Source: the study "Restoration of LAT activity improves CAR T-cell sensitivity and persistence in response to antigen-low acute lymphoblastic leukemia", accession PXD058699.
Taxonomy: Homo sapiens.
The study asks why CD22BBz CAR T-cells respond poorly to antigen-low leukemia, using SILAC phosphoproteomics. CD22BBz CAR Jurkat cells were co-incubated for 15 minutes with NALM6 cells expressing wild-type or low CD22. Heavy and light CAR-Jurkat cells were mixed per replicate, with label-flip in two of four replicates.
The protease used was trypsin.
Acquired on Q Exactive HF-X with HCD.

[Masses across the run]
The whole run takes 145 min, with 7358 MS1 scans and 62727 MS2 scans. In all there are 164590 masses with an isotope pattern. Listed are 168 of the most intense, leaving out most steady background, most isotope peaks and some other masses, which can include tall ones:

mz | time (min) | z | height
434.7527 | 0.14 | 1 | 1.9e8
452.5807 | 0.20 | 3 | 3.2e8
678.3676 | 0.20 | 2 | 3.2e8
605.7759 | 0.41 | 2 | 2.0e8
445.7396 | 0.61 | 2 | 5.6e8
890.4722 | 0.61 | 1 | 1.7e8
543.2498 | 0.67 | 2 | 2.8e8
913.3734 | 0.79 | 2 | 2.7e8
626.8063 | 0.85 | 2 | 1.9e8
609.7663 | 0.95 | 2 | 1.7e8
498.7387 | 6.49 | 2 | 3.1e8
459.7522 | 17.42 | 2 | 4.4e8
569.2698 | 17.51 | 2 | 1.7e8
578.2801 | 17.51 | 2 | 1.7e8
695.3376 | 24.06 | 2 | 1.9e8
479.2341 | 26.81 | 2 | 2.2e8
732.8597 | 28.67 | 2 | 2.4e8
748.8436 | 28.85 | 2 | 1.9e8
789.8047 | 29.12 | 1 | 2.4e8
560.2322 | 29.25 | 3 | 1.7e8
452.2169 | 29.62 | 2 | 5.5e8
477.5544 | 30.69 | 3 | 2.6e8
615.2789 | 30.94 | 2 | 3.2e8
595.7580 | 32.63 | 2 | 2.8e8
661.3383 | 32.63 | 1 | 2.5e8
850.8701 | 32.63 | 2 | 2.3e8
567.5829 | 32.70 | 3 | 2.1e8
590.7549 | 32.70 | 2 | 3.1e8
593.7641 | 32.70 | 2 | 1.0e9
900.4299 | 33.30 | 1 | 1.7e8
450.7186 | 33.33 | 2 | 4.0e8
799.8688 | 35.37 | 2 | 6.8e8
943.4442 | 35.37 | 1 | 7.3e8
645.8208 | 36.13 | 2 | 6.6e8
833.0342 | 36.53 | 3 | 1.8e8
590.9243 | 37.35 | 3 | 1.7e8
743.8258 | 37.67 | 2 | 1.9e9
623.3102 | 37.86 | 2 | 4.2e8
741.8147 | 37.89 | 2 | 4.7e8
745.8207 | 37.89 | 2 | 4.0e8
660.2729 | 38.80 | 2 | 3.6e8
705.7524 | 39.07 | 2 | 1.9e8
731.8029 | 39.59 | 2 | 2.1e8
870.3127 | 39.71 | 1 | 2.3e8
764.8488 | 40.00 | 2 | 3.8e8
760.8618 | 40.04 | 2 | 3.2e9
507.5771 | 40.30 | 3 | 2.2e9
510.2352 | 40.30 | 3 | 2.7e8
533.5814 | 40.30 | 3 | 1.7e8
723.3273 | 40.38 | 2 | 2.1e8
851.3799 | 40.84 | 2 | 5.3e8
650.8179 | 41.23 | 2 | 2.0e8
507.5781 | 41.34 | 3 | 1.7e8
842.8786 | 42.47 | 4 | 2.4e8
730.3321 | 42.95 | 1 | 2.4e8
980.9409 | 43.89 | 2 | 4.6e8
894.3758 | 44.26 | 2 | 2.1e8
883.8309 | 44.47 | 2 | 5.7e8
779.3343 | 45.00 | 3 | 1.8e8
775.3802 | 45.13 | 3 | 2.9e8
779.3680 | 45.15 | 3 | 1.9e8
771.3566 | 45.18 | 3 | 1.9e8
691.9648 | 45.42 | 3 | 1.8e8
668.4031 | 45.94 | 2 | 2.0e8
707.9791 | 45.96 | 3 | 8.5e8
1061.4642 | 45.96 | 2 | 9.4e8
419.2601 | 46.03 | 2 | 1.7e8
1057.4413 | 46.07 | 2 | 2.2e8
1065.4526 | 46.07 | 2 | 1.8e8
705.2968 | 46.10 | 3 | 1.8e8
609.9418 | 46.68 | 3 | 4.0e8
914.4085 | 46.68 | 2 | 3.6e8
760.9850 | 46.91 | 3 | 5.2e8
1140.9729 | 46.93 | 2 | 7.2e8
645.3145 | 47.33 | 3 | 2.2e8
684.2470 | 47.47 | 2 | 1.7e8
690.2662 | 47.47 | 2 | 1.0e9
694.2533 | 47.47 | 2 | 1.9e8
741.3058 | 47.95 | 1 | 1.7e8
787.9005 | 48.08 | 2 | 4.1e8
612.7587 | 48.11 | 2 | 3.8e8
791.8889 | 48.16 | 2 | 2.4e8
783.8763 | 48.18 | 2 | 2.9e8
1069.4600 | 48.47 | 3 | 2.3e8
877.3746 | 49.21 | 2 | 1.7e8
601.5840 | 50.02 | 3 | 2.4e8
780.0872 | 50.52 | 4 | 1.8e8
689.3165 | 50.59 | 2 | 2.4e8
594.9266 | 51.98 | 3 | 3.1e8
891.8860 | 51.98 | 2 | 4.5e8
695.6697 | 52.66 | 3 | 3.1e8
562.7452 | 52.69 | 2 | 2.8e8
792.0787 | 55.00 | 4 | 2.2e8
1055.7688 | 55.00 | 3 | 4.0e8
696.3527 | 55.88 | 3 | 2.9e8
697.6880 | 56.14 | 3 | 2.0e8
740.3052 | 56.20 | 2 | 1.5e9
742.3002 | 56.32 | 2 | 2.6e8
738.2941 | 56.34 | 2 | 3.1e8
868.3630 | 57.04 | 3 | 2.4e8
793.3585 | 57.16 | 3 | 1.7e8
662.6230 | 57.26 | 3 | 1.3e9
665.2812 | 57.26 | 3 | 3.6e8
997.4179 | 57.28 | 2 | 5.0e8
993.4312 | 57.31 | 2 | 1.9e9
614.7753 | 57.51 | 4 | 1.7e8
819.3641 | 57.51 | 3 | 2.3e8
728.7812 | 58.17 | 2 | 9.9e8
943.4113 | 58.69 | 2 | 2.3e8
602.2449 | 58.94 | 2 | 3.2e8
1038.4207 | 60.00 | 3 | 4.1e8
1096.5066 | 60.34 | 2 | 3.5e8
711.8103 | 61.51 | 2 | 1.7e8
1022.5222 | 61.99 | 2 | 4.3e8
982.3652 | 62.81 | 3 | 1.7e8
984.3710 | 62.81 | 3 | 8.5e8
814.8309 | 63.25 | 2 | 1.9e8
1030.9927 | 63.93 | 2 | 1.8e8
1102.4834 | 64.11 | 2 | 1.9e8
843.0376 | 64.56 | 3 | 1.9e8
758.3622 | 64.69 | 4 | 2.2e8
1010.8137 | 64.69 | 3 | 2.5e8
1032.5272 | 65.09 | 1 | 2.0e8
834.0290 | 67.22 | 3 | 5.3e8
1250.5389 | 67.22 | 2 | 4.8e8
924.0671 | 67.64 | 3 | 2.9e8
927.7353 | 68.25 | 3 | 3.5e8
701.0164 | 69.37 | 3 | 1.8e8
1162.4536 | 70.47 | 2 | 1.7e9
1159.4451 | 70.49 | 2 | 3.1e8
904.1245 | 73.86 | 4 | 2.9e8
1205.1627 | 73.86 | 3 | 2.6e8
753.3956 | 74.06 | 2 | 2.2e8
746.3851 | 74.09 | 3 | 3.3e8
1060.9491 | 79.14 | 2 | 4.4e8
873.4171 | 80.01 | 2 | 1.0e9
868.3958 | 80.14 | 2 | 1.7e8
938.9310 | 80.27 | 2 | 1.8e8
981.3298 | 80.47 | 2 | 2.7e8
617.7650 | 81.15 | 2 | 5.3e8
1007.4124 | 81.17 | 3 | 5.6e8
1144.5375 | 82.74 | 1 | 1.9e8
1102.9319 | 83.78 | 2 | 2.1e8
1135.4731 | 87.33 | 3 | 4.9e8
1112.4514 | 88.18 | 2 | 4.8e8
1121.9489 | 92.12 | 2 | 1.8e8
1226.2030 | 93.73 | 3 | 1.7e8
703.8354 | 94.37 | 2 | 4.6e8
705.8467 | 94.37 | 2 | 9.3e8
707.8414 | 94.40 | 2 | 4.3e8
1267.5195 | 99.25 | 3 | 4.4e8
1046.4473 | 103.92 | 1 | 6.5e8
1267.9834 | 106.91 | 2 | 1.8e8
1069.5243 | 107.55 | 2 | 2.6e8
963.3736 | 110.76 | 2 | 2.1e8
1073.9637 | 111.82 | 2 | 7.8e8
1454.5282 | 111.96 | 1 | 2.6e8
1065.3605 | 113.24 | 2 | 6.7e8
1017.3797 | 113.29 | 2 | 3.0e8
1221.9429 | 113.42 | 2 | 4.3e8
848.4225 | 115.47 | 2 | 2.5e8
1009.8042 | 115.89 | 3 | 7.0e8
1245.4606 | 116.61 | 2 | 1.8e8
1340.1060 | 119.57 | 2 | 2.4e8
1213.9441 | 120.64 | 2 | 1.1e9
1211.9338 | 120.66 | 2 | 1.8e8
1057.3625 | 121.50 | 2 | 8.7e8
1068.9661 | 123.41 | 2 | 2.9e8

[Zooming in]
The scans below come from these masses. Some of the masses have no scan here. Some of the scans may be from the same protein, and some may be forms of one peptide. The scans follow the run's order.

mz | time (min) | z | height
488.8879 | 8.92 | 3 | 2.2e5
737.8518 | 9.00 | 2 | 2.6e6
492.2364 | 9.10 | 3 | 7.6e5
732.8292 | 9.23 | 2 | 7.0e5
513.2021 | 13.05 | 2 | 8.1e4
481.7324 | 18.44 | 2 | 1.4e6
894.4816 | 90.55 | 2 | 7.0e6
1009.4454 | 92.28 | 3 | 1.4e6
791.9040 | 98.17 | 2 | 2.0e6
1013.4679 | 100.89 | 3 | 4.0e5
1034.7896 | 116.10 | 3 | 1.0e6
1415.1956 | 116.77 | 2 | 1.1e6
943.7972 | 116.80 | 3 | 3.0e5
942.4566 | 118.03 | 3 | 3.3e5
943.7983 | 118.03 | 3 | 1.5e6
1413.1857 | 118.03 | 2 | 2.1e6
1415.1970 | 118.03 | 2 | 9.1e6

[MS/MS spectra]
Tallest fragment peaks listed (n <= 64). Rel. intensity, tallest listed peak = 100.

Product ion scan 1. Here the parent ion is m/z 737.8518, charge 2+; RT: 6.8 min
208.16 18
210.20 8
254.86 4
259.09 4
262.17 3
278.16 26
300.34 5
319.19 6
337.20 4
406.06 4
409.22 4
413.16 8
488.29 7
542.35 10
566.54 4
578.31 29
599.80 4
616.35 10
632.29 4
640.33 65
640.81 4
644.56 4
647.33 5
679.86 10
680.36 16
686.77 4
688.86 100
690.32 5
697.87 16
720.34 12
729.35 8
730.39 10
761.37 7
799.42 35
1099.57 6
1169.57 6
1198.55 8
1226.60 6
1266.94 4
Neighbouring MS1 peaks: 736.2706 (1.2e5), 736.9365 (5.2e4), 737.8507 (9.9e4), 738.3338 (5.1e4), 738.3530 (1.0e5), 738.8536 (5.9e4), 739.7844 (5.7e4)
Call: R(+6.02)DPLQNS(+79.97)PGSEGK(+4.03) (high, 99%)
Explained peaks: y(2) 208.16, b(2) 278.16, y(3)-H2O 319.19, y(3) 337.20, b(4) 488.29, y(6) 578.31, b(5) 616.35, y(7)-H3PO4 647.33, p-H3PO4^2+ 688.86, b(6) 730.39, b(7)-H3PO4 799.42, y(11)-H3PO4 1099.57, b(11)-H3PO4 1169.57

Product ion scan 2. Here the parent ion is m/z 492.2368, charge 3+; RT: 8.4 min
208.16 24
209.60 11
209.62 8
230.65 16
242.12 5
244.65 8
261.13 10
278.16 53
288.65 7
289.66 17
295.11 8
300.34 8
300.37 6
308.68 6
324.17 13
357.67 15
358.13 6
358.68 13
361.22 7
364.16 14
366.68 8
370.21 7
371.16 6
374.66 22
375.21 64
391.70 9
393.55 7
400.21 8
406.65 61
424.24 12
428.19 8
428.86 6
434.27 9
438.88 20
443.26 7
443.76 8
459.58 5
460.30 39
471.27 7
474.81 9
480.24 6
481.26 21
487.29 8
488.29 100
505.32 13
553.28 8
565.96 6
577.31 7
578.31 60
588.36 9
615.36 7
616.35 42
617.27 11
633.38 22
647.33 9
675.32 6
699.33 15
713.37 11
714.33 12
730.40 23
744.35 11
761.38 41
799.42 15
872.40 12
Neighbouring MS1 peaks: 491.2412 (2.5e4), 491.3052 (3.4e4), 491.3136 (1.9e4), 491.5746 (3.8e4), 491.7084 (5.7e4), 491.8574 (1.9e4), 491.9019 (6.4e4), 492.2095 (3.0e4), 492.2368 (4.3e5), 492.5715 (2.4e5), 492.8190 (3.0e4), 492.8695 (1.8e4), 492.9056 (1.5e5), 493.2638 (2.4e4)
Same neutral mass as scan 1, in a different charge state, but 2 min later. The peaks in common include that scan's b(2), b(4), b(5), b(6), y(2) and y(6).
Call: R(+6.02)DPLQNS(+79.97)PGSEGK(+4.03) (high, 99%)
Explained peaks: y(2) 208.16, int(PGS) 242.12, b(4)^2+ 244.65, b(2)-NH3 261.13, b(2) 278.16, y(6)^2+ 289.66, b(5)^2+ 308.68, y(7)-H3PO4^2+ 324.17, int(PGSE) 371.16, b(3) 375.21, b(7)-H3PO4^2+ 400.21, y(4) 424.24, p-H3PO4^3+ 459.58, a(4) 460.30, b(4)-NH3 471.27, y(5) 481.26, b(4) 488.29, y(6) 578.31, a(5) 588.36, b(5) 616.35, y(7)-H3PO4 647.33, b(6)-NH3 713.37, b(6) 730.40, y(8)-H3PO4 761.38, b(7)-H3PO4 799.42

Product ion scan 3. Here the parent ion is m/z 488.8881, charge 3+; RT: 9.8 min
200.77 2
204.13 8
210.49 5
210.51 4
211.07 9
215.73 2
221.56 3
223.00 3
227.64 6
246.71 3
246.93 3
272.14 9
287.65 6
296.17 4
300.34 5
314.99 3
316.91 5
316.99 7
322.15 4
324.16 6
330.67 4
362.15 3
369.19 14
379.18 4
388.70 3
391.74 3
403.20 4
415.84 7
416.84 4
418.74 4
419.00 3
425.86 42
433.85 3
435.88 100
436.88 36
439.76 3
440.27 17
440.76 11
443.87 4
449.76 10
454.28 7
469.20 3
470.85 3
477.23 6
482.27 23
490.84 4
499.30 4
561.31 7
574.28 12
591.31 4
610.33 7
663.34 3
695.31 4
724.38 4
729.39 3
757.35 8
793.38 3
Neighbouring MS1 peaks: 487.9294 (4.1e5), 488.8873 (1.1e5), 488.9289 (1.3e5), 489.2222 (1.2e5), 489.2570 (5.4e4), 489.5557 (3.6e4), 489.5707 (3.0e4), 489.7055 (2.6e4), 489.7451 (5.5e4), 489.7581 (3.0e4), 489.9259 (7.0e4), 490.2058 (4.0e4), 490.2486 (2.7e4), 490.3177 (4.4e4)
Call: RDPLQNS(+79.97)PGSEGK (high, 99%)
Explained peaks: y(2) 204.13, b(2) 272.14, y(6)^2+ 287.65, y(7)-H3PO4^2+ 322.15, b(3) 369.19, y(8)-H3PO4^2+ 379.18, a(4) 454.28, y(5) 477.23, b(4) 482.27, y(6) 574.28, b(5) 610.33, b(6) 724.38, y(8)-H3PO4 757.35

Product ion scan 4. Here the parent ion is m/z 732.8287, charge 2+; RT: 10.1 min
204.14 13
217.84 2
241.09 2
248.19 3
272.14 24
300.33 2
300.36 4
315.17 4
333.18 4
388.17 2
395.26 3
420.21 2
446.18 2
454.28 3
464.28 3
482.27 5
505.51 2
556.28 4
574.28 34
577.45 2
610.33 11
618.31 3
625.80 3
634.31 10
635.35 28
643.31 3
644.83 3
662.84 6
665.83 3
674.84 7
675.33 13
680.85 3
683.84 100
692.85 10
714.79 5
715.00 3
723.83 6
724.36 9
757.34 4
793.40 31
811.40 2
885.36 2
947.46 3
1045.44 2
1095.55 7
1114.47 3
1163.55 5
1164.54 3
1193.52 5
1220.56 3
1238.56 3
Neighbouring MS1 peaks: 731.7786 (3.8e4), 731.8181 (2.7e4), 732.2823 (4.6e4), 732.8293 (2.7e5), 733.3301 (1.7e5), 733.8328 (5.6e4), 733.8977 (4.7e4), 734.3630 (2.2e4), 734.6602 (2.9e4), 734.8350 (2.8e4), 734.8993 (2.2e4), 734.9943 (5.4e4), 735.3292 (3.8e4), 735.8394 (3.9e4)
The same neutral mass as scan 3, at another charge and at about the same time. Shared peaks include scan 3's b(2), b(4), b(5), y(2) and y(6).
Call: RDPLQNS(+79.97)PGSEGK (high, 99%)
Explained peaks: y(2) 204.14, b(2) 272.14, y(3)-H2O 315.17, y(3) 333.18, y(4) 420.21, a(4) 454.28, b(4) 482.27, y(6) 574.28, b(5) 610.33, y(7)-H3PO4 643.31, p-H3PO4^2+ 683.84, p-H2O^2+ 723.83, y(8)-H3PO4 757.34, b(7)-H3PO4 793.40, y(11)-H3PO4 1095.55, b(10)-H2O 1114.47, b(11)-H3PO4 1163.55, y(11) 1193.52, b(12)-H3PO4 1220.56

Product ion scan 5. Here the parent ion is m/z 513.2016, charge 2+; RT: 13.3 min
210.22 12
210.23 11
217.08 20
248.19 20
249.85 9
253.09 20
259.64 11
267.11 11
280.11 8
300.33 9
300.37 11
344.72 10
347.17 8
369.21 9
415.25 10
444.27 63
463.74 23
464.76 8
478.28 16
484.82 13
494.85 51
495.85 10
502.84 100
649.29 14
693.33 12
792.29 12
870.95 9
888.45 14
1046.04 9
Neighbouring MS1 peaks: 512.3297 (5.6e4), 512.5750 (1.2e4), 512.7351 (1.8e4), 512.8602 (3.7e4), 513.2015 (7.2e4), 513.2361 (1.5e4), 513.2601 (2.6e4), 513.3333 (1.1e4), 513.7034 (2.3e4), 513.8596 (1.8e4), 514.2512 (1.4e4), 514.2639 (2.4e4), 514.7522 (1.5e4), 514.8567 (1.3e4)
Call: SEC(+57.02)FSS(+79.97)PK(+4.03) (low, 50%); SEC(+57.02)FS(+79.97)SPK(+4.03) (very low, 10%)
Localization is not certain.
Explained peaks, assuming the first: b(2) 217.08, y(2) 248.19, y(5) 649.29, y(6)-NH3 792.29

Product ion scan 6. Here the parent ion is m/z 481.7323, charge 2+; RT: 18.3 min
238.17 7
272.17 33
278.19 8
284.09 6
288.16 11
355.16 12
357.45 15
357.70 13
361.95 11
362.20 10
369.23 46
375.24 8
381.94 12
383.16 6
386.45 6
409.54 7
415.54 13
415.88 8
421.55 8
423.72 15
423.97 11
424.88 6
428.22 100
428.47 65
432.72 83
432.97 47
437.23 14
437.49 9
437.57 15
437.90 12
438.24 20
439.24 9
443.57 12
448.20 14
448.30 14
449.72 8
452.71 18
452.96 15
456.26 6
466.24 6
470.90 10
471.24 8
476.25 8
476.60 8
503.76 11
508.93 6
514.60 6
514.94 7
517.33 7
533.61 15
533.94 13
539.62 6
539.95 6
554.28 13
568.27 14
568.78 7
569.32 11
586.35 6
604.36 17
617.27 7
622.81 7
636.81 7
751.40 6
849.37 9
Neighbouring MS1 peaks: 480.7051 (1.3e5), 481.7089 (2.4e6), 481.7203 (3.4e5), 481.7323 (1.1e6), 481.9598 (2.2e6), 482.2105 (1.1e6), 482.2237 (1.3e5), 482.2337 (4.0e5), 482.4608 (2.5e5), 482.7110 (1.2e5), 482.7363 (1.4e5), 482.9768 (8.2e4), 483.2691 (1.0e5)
Call: IM(+15.99)SS(+79.97)PLSK(+4.03) (medium, 65%); IM(+15.99)S(+79.97)SPLSK(+4.03) (very low, 5%)
Localization is not certain.
Explained peaks, assuming the first: y(2) 238.17, y(4) 448.30, y(5)-H3PO4 517.33, y(6)-H3PO4 604.36, y(7)-H3PO4 751.40, y(7) 849.37

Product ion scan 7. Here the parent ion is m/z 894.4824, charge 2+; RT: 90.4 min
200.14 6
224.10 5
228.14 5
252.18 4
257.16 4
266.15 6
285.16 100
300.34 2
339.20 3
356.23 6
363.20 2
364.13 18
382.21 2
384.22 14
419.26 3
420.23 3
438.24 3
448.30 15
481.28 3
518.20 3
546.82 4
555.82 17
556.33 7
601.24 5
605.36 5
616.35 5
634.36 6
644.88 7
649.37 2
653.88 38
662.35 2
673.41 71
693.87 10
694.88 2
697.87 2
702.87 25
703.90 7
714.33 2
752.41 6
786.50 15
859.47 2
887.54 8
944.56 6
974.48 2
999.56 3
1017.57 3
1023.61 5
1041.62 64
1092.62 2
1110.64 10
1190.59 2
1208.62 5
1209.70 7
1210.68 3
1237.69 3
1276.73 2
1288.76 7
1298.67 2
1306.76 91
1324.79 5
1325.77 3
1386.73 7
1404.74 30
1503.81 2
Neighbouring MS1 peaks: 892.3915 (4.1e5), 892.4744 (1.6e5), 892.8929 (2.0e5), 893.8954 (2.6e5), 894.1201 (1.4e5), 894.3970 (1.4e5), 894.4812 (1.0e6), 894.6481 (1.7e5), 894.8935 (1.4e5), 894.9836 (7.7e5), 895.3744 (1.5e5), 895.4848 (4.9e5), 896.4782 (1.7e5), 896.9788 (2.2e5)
Call: GVQVPVS(+79.97)PGTIPQPVAR(+6.02) (high, 99%)
Explained peaks: int(VQ-CO) 200.14, int(VQ) 228.14, y(2) 252.18, a(3) 257.16, b(3) 285.16, int(IPQ) 339.20, a(4) 356.23, int(PVS(+79.97)) 364.13, b(4) 384.22, y(4) 448.30, b(5) 481.28, int(PVS(+79.97)PG) 518.20, y(11)-H3PO4^2+ 555.82, y(12)-H3PO4^2+ 605.36, b(7)-H3PO4 649.37, y(13)-H3PO4^2+ 653.88, y(6) 673.41, y(13)-H2O^2+ 693.87, y(13)^2+ 702.87, y(14)^2+ 752.41, y(7) 786.50, y(8) 887.54, y(9) 944.56, b(11)-H3PO4 1017.57, y(10)-H2O 1023.61, y(10) 1041.62, y(11)-H3PO4 1110.64, y(11) 1208.62, y(12)-H3PO4 1209.70, y(13)-H3PO4 1306.76, y(13)-H2O 1386.73, y(13) 1404.74, y(14) 1503.81

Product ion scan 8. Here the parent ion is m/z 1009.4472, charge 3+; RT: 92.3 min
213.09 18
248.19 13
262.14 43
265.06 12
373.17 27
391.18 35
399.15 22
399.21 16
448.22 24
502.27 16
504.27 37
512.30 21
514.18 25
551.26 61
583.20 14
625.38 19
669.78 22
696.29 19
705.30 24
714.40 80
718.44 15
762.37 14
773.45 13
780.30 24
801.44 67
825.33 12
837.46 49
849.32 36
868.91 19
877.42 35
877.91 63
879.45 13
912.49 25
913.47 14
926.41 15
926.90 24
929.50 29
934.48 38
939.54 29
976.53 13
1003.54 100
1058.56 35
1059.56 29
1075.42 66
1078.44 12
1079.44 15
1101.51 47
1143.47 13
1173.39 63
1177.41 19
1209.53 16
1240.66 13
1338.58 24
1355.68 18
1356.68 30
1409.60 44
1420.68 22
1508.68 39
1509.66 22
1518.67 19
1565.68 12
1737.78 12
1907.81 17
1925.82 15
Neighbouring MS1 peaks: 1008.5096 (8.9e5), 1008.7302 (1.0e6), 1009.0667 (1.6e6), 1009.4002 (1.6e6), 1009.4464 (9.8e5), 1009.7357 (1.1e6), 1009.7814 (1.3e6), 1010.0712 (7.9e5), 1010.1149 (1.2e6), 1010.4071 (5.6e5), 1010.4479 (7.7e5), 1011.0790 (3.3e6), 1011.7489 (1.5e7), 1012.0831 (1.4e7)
Call: DMPHPLAGSSSEEAVGGDSTPS(+79.97)PDLLM(+15.99)AR(+6.02) (fairly high, 90%)
Explained peaks: y(3) 399.21, y(9)-H3PO4^2+ 502.27, y(4) 512.30, y(9)^2+ 551.26, y(5) 625.38, b(13)^2+ 669.78, b(14)^2+ 705.30, b(7) 762.37, y(7) 837.46, y(9)-H3PO4 1003.54, y(9) 1101.51, b(12) 1209.53, b(13) 1338.58, b(14) 1409.60, y(14)-H3PO4 1420.68, b(15) 1508.68, y(14) 1518.67, b(16) 1565.68, b(20)-H2O 1907.81, b(20) 1925.82

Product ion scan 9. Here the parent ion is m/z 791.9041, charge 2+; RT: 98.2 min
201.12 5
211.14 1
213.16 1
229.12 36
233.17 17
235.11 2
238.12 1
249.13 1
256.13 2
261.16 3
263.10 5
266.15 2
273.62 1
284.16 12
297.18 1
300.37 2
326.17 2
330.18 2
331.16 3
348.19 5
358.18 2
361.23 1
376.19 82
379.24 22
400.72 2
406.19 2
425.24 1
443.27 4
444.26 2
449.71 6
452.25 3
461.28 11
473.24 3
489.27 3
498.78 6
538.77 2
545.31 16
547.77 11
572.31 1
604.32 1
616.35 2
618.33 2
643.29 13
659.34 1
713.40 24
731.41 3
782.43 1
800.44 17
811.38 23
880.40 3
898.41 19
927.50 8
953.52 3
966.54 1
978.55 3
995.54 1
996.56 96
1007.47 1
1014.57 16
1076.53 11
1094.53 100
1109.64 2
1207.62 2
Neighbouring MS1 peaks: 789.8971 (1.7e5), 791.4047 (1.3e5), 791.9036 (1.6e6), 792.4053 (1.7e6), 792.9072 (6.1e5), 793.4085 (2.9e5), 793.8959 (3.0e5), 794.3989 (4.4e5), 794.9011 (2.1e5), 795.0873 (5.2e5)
Call: IDFIPVSPAPS(+79.97)PTR(+6.02) (high, 98%)
Explained peaks: a(2) 201.12, int(IP) 211.14, b(2) 229.12, int(FI-CO) 233.17, int(DF-CO) 235.11, int(SPA-H2O) 238.12, int(SPA) 256.13, int(FI) 261.16, int(DF) 263.10, int(PAP) 266.15, int(PVS) 284.16, a(3) 348.19, b(3)-H2O 358.18, y(3)-H2O 361.23, b(3) 376.19, y(3) 379.24, y(8)-H3PO4^2+ 400.72, y(7)^2+ 406.19, y(8)^2+ 449.71, int(PVSPA) 452.25, a(4) 461.28, int(DFIP) 473.24, b(4) 489.27, y(10)-H3PO4^2+ 498.78, y(10)-H2O^2+ 538.77, y(5)-H3PO4 545.31, y(10)^2+ 547.77, y(11)^2+ 604.32, y(6)-H3PO4 616.35, y(5) 643.29, y(7)-H3PO4 713.40, y(8)-H3PO4 800.44, y(7) 811.38, y(8)-H2O 880.40, y(8) 898.41, y(10)-H3PO4 996.56, y(10)-H2O 1076.53, y(10) 1094.53, y(11)-H3PO4 1109.64, y(11) 1207.62

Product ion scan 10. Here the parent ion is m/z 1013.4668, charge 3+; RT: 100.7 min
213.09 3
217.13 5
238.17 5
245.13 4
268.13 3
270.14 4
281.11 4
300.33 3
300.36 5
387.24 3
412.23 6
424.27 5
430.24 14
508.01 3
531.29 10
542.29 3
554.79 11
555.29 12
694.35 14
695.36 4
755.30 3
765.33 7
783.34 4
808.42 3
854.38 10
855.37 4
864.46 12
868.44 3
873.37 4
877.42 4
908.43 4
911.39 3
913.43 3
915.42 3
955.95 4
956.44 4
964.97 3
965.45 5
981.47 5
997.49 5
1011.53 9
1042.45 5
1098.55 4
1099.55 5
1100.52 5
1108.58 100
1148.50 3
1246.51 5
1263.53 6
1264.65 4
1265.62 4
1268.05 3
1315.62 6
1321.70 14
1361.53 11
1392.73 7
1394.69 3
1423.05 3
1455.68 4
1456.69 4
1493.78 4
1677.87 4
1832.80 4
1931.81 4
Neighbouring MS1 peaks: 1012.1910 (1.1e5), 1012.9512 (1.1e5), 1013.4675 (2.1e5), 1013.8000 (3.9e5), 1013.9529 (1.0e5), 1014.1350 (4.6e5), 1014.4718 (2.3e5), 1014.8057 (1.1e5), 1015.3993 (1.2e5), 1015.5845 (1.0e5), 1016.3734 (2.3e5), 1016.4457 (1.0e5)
Call: SRS(+79.97)VSSVAGMGM(+15.99)DPSTAGGVPFGLYTPASR (low, 50%); SRSVS(+79.97)SVAGMGM(+15.99)DPSTAGGVPFGLYTPASR (very low, 20%); S(+79.97)RSVSSVAGMGM(+15.99)DPSTAGGVPFGLYTPASR (very low, 20%); SRSVS(+79.97)SVAGM(+15.99)GMDPSTAGGVPFGLYTPASR (very low, 5%)
Localization is not certain.
Explained peaks, assuming the first: int(DP) 213.09, y(2)-NH3 245.13, int(TPA) 270.14, b(4)-H3PO4 412.23, y(4) 430.24, y(5) 531.29, y(10)^2+ 554.79, y(10)^2+ M+1 555.29, y(6) 694.35, b(7)-H2O 765.33, b(7) 783.34, b(8) 854.38, y(8) 864.46, b(9) 911.39, b(21)-H3PO4^2+ 965.45, y(9) 1011.53, b(10) 1042.45, y(10) 1108.58, b(12)-H3PO4 1148.50, b(12) 1246.51, b(13)-H3PO4 1263.53, y(12) 1264.65, y(13) 1321.70, b(13) 1361.53, y(14) 1392.73, y(15) 1493.78, y(17) 1677.87, b(20)-H3PO4 1832.80

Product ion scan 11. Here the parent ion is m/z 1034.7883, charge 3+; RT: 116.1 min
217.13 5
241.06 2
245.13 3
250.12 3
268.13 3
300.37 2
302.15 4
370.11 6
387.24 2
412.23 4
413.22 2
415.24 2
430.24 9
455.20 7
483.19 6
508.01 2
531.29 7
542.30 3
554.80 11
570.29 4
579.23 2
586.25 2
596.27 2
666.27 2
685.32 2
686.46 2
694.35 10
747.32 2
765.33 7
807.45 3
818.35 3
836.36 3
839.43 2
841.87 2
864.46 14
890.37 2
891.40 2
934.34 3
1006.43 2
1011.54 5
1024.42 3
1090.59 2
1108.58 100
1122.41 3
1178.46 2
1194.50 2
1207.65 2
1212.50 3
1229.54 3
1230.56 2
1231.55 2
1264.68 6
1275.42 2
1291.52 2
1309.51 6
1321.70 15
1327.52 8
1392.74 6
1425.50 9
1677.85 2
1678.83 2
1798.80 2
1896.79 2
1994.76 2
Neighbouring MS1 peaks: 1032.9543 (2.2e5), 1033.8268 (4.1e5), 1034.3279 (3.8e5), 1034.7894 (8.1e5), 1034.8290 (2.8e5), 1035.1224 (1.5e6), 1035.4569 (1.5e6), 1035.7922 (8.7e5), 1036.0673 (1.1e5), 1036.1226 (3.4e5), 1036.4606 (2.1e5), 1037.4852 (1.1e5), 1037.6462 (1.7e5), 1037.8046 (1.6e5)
Call: SRS(+79.97)VS(+79.97)SVAGMGMDPSTAGGVPFGLYTPASR (low, 40%); S(+79.97)RSVS(+79.97)SVAGMGMDPSTAGGVPFGLYTPASR (very low, 20%); SRS(+79.97)VSS(+79.97)VAGMGMDPSTAGGVPFGLYTPASR (very low, 20%); S(+79.97)RSVSS(+79.97)VAGMGMDPSTAGGVPFGLYTPASR (very low, 10%)
Localization is not certain.
Explained peaks, assuming the first: y(2)-NH3 245.13, int(PFG) 302.15, b(4)-H3PO4 412.23, int(PFGL) 415.24, y(4) 430.24, y(5) 531.29, y(10)^2+ 554.80, b(5)-H3PO4 579.23, b(6)-H3PO4 666.27, y(6) 694.35, b(7)-H3PO4 765.33, y(7) 807.45, b(8)-H3PO4 836.36, y(17)^2+ 839.43, y(8) 864.46, b(8) 934.34, y(9) 1011.54, b(10)-H3PO4 1024.42, y(10)-H2O 1090.59, y(10) 1108.58, b(10) 1122.41, y(11) 1207.65, b(12)-H3PO4 1212.50, y(12) 1264.68, y(13) 1321.70, b(13)-H3PO4 1327.52, y(14) 1392.74, b(13) 1425.50, y(17) 1677.85, b(20)-H3PO4 1896.79, b(20) 1994.76

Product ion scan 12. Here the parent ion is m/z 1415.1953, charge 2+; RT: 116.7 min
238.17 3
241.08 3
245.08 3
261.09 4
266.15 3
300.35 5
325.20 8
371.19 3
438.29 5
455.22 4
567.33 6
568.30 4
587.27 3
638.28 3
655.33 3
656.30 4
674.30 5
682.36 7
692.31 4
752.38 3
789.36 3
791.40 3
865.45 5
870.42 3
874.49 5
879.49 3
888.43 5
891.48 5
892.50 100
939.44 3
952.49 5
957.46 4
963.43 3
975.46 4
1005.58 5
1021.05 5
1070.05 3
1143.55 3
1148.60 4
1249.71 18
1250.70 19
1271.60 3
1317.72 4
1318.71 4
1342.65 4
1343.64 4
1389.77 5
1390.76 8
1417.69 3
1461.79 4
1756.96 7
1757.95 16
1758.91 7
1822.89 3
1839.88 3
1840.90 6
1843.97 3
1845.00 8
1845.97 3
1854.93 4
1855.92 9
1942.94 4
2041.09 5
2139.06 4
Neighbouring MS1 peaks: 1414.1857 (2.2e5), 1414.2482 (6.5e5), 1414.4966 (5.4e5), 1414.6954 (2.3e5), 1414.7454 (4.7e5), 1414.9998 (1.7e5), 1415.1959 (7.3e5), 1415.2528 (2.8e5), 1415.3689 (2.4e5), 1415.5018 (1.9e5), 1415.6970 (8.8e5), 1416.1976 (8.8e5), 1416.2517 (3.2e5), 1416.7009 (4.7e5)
Call: VSTTTDSPVSPAQAAS(+79.97)PFIPLDELSSK(+4.03) (high, 99%)
Explained peaks: y(2) 238.17, int(DE) 245.08, y(3) 325.20, b(4)-H2O 371.19, y(4) 438.29, y(5) 567.33, int(PLDEL) 568.30, b(6)-H2O 587.27, int(PLDELS) 655.33, b(7)-H2O 674.30, y(6) 682.36, b(7) 692.31, b(8) 789.36, b(9)-H2O 870.42, y(8)-H2O 874.49, b(9) 888.43, y(8) 892.50, b(10)-H2O 957.46, b(10) 975.46, y(9) 1005.58, b(12) 1143.55, y(11) 1249.71, y(11) M+1 1250.70, b(13) 1271.60, y(12)-H3PO4 1318.71, b(14) 1342.65, y(13)-H3PO4 1389.77, y(13)-H3PO4 M+1 1390.76, y(17)-H3PO4 1756.96, y(18)-H3PO4 1843.97, y(17) 1854.93, y(17) M+1 1855.92

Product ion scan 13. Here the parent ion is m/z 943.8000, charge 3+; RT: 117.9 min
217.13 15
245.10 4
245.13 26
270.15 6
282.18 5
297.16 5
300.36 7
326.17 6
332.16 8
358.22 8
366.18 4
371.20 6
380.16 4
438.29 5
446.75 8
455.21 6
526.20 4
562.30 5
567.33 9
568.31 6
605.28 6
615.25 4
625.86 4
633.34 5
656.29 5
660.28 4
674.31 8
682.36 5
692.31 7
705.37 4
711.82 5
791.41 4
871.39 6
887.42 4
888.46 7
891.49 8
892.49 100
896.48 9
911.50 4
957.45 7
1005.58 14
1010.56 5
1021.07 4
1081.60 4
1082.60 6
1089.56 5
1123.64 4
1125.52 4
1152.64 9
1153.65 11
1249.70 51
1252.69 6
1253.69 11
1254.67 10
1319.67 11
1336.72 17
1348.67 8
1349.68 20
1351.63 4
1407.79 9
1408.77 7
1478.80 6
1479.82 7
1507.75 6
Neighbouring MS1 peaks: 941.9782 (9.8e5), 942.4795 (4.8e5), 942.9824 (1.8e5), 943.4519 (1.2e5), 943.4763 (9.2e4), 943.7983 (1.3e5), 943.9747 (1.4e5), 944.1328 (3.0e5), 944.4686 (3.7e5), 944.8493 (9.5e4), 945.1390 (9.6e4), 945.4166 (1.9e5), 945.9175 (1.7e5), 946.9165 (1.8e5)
Same neutral mass as scan 12, in a different charge state. A modification may sit on another residue here, which would move the fragments between the two sites. The peaks in common include scan 12's b(7), y(4), y(5), y(6), y(8), y(9) and y(11).
Call: VSTTTDSPVS(+79.97)PAQAASPFIPLDELSSK(+4.03) (fairly high, 90%); VSTTTDS(+79.97)PVSPAQAASPFIPLDELSSK(+4.03) (very low, 5%)
Localization is not certain.
Explained peaks, assuming the first: int(PF-CO) 217.13, int(PF) 245.13, b(3)-H2O 270.15, int(PAQ) 297.16, int(PLD) 326.17, int(SPF) 332.16, int(PFI) 358.22, b(4)-H2O 371.20, y(4) 438.29, y(8)^2+ 446.75, int(PLDE) 455.21, y(5) 567.33, y(10)-NH3^2+ 568.31, b(6) 605.28, int(PVS(+79.97)PAQ) 660.28, b(7)-H2O 674.31, y(6) 682.36, b(7) 692.31, y(8) 892.49, b(10)-H3PO4 957.45, y(9) 1005.58, y(10) 1152.64, y(11) 1249.70, y(12) 1336.72, y(13) 1407.79, y(14) 1478.80, y(14) M+1 1479.82

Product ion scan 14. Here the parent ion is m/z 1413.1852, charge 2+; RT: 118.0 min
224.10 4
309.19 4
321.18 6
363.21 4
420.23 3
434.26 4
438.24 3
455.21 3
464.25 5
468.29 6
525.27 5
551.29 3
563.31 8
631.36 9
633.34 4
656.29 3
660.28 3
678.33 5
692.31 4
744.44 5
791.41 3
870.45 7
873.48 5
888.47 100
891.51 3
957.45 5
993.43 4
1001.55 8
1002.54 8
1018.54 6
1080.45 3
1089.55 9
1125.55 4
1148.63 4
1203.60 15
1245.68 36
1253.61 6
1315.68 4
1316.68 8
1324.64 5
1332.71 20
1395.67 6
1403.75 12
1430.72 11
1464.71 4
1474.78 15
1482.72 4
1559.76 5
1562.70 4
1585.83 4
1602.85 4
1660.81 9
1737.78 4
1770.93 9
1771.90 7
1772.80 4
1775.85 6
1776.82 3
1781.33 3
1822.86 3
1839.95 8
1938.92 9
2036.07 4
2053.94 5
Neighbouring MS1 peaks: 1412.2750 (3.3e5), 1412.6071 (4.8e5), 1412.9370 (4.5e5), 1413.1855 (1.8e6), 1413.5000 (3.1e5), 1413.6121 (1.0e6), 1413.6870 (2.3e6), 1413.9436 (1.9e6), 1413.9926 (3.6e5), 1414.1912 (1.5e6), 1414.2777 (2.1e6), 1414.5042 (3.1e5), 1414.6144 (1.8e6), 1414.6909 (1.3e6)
Compared with scan 12, the neutral mass is about 4.02 Da lighter. Recurring here: scan 12's b(7). Moved by the same mass: scan 12's y(3) to 321.18, y(4) to 434.26, y(5) to 563.31, y(6) to 678.33, y(8) to 888.47.
Call: VSTTTDSPVS(+79.97)PAQAASPFIPLDELSSK (high, 99%)
Explained peaks: y(3) 321.18, y(4) 434.26, int(PLDE) 455.21, y(5) 563.31, int(PVS(+79.97)PAQ) 660.28, y(6) 678.33, b(7) 692.31, y(8) 888.47, b(10)-H3PO4 957.45, y(9) 1001.55, y(20)-H3PO4^2+ 1018.54, b(12)-H3PO4 1125.55, y(10) 1148.63, y(11) 1245.68, b(13)-H3PO4 1253.61, y(12)-NH3 1315.68, b(14)-H3PO4 1324.64, y(12) 1332.71, b(15)-H3PO4 1395.67, y(13) 1403.75, y(14) 1474.78, b(16)-H3PO4 1482.72, y(15)-NH3 1585.83, y(15) 1602.85, y(17) 1770.93, y(20)-H3PO4 2036.07

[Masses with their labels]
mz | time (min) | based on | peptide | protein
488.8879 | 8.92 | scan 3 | RDPLQNS(+79.97)PGSEGK | JADE1
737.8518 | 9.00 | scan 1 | R(+6.02)DPLQNS(+79.97)PGSEGK(+4.03) | JADE1
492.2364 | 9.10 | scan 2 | R(+6.02)DPLQNS(+79.97)PGSEGK(+4.03) | JADE1
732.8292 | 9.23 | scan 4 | RDPLQNS(+79.97)PGSEGK | JADE1
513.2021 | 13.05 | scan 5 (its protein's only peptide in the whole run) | SEC(+57.02)FSS(+79.97)PK(+4.03) (uncertain) | OBI1, if the peptide is right (rests on one peptide)
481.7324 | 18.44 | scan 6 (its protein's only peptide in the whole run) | IM(+15.99)SS(+79.97)PLSK(+4.03) (uncertain) | RPL26L1 (or a close relative), if the peptide is right (rests on one peptide)
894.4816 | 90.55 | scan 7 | GVQVPVS(+79.97)PGTIPQPVAR(+6.02) | JADE1
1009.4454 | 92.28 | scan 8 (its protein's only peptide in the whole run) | DMPHPLAGSSSEEAVGGDSTPS(+79.97)PDLLM(+15.99)AR(+6.02) | SNX30 (rests on one peptide)
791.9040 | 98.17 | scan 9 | IDFIPVSPAPS(+79.97)PTR(+6.02) | PABIR1
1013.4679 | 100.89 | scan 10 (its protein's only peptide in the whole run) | SRS(+79.97)VSSVAGMGM(+15.99)DPSTAGGVPFGLYTPASR (site uncertain) | ZNRF1 (rests on one peptide)
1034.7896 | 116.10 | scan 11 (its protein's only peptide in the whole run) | SRS(+79.97)VS(+79.97)SVAGMGMDPSTAGGVPFGLYTPASR (site uncertain) | ZNRF1 (rests on one peptide)
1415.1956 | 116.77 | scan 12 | VSTTTDSPVSPAQAAS(+79.97)PFIPLDELSSK(+4.03) | PABIR1
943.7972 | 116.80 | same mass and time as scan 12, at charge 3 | VSTTTDSPVSPAQAAS(+79.97)PFIPLDELSSK(+4.03) | PABIR1
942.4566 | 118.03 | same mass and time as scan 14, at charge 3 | VSTTTDSPVS(+79.97)PAQAASPFIPLDELSSK | PABIR1
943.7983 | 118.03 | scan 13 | VSTTTDSPVS(+79.97)PAQAASPFIPLDELSSK(+4.03) (site uncertain) | PABIR1
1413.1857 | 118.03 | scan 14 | VSTTTDSPVS(+79.97)PAQAASPFIPLDELSSK | PABIR1
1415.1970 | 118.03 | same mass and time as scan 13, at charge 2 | VSTTTDSPVS(+79.97)PAQAASPFIPLDELSSK(+4.03) (site uncertain) | PABIR1

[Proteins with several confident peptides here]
- Scans 1, 2, 3, 4 and 7: 2 peptides of Protein Jade-1 (JADE1, Q6IE81). These scans cover residues 83-99 and 597-609 of its 842 residues.
- Scans 9, 12, 13 and 14: 2 peptides of PPP2R1A-PPP2R2A-interacting phosphatase regulator 1 (PABIR1, Q96E09). These scans cover residues 137-150 and 261-287 of its 287 residues.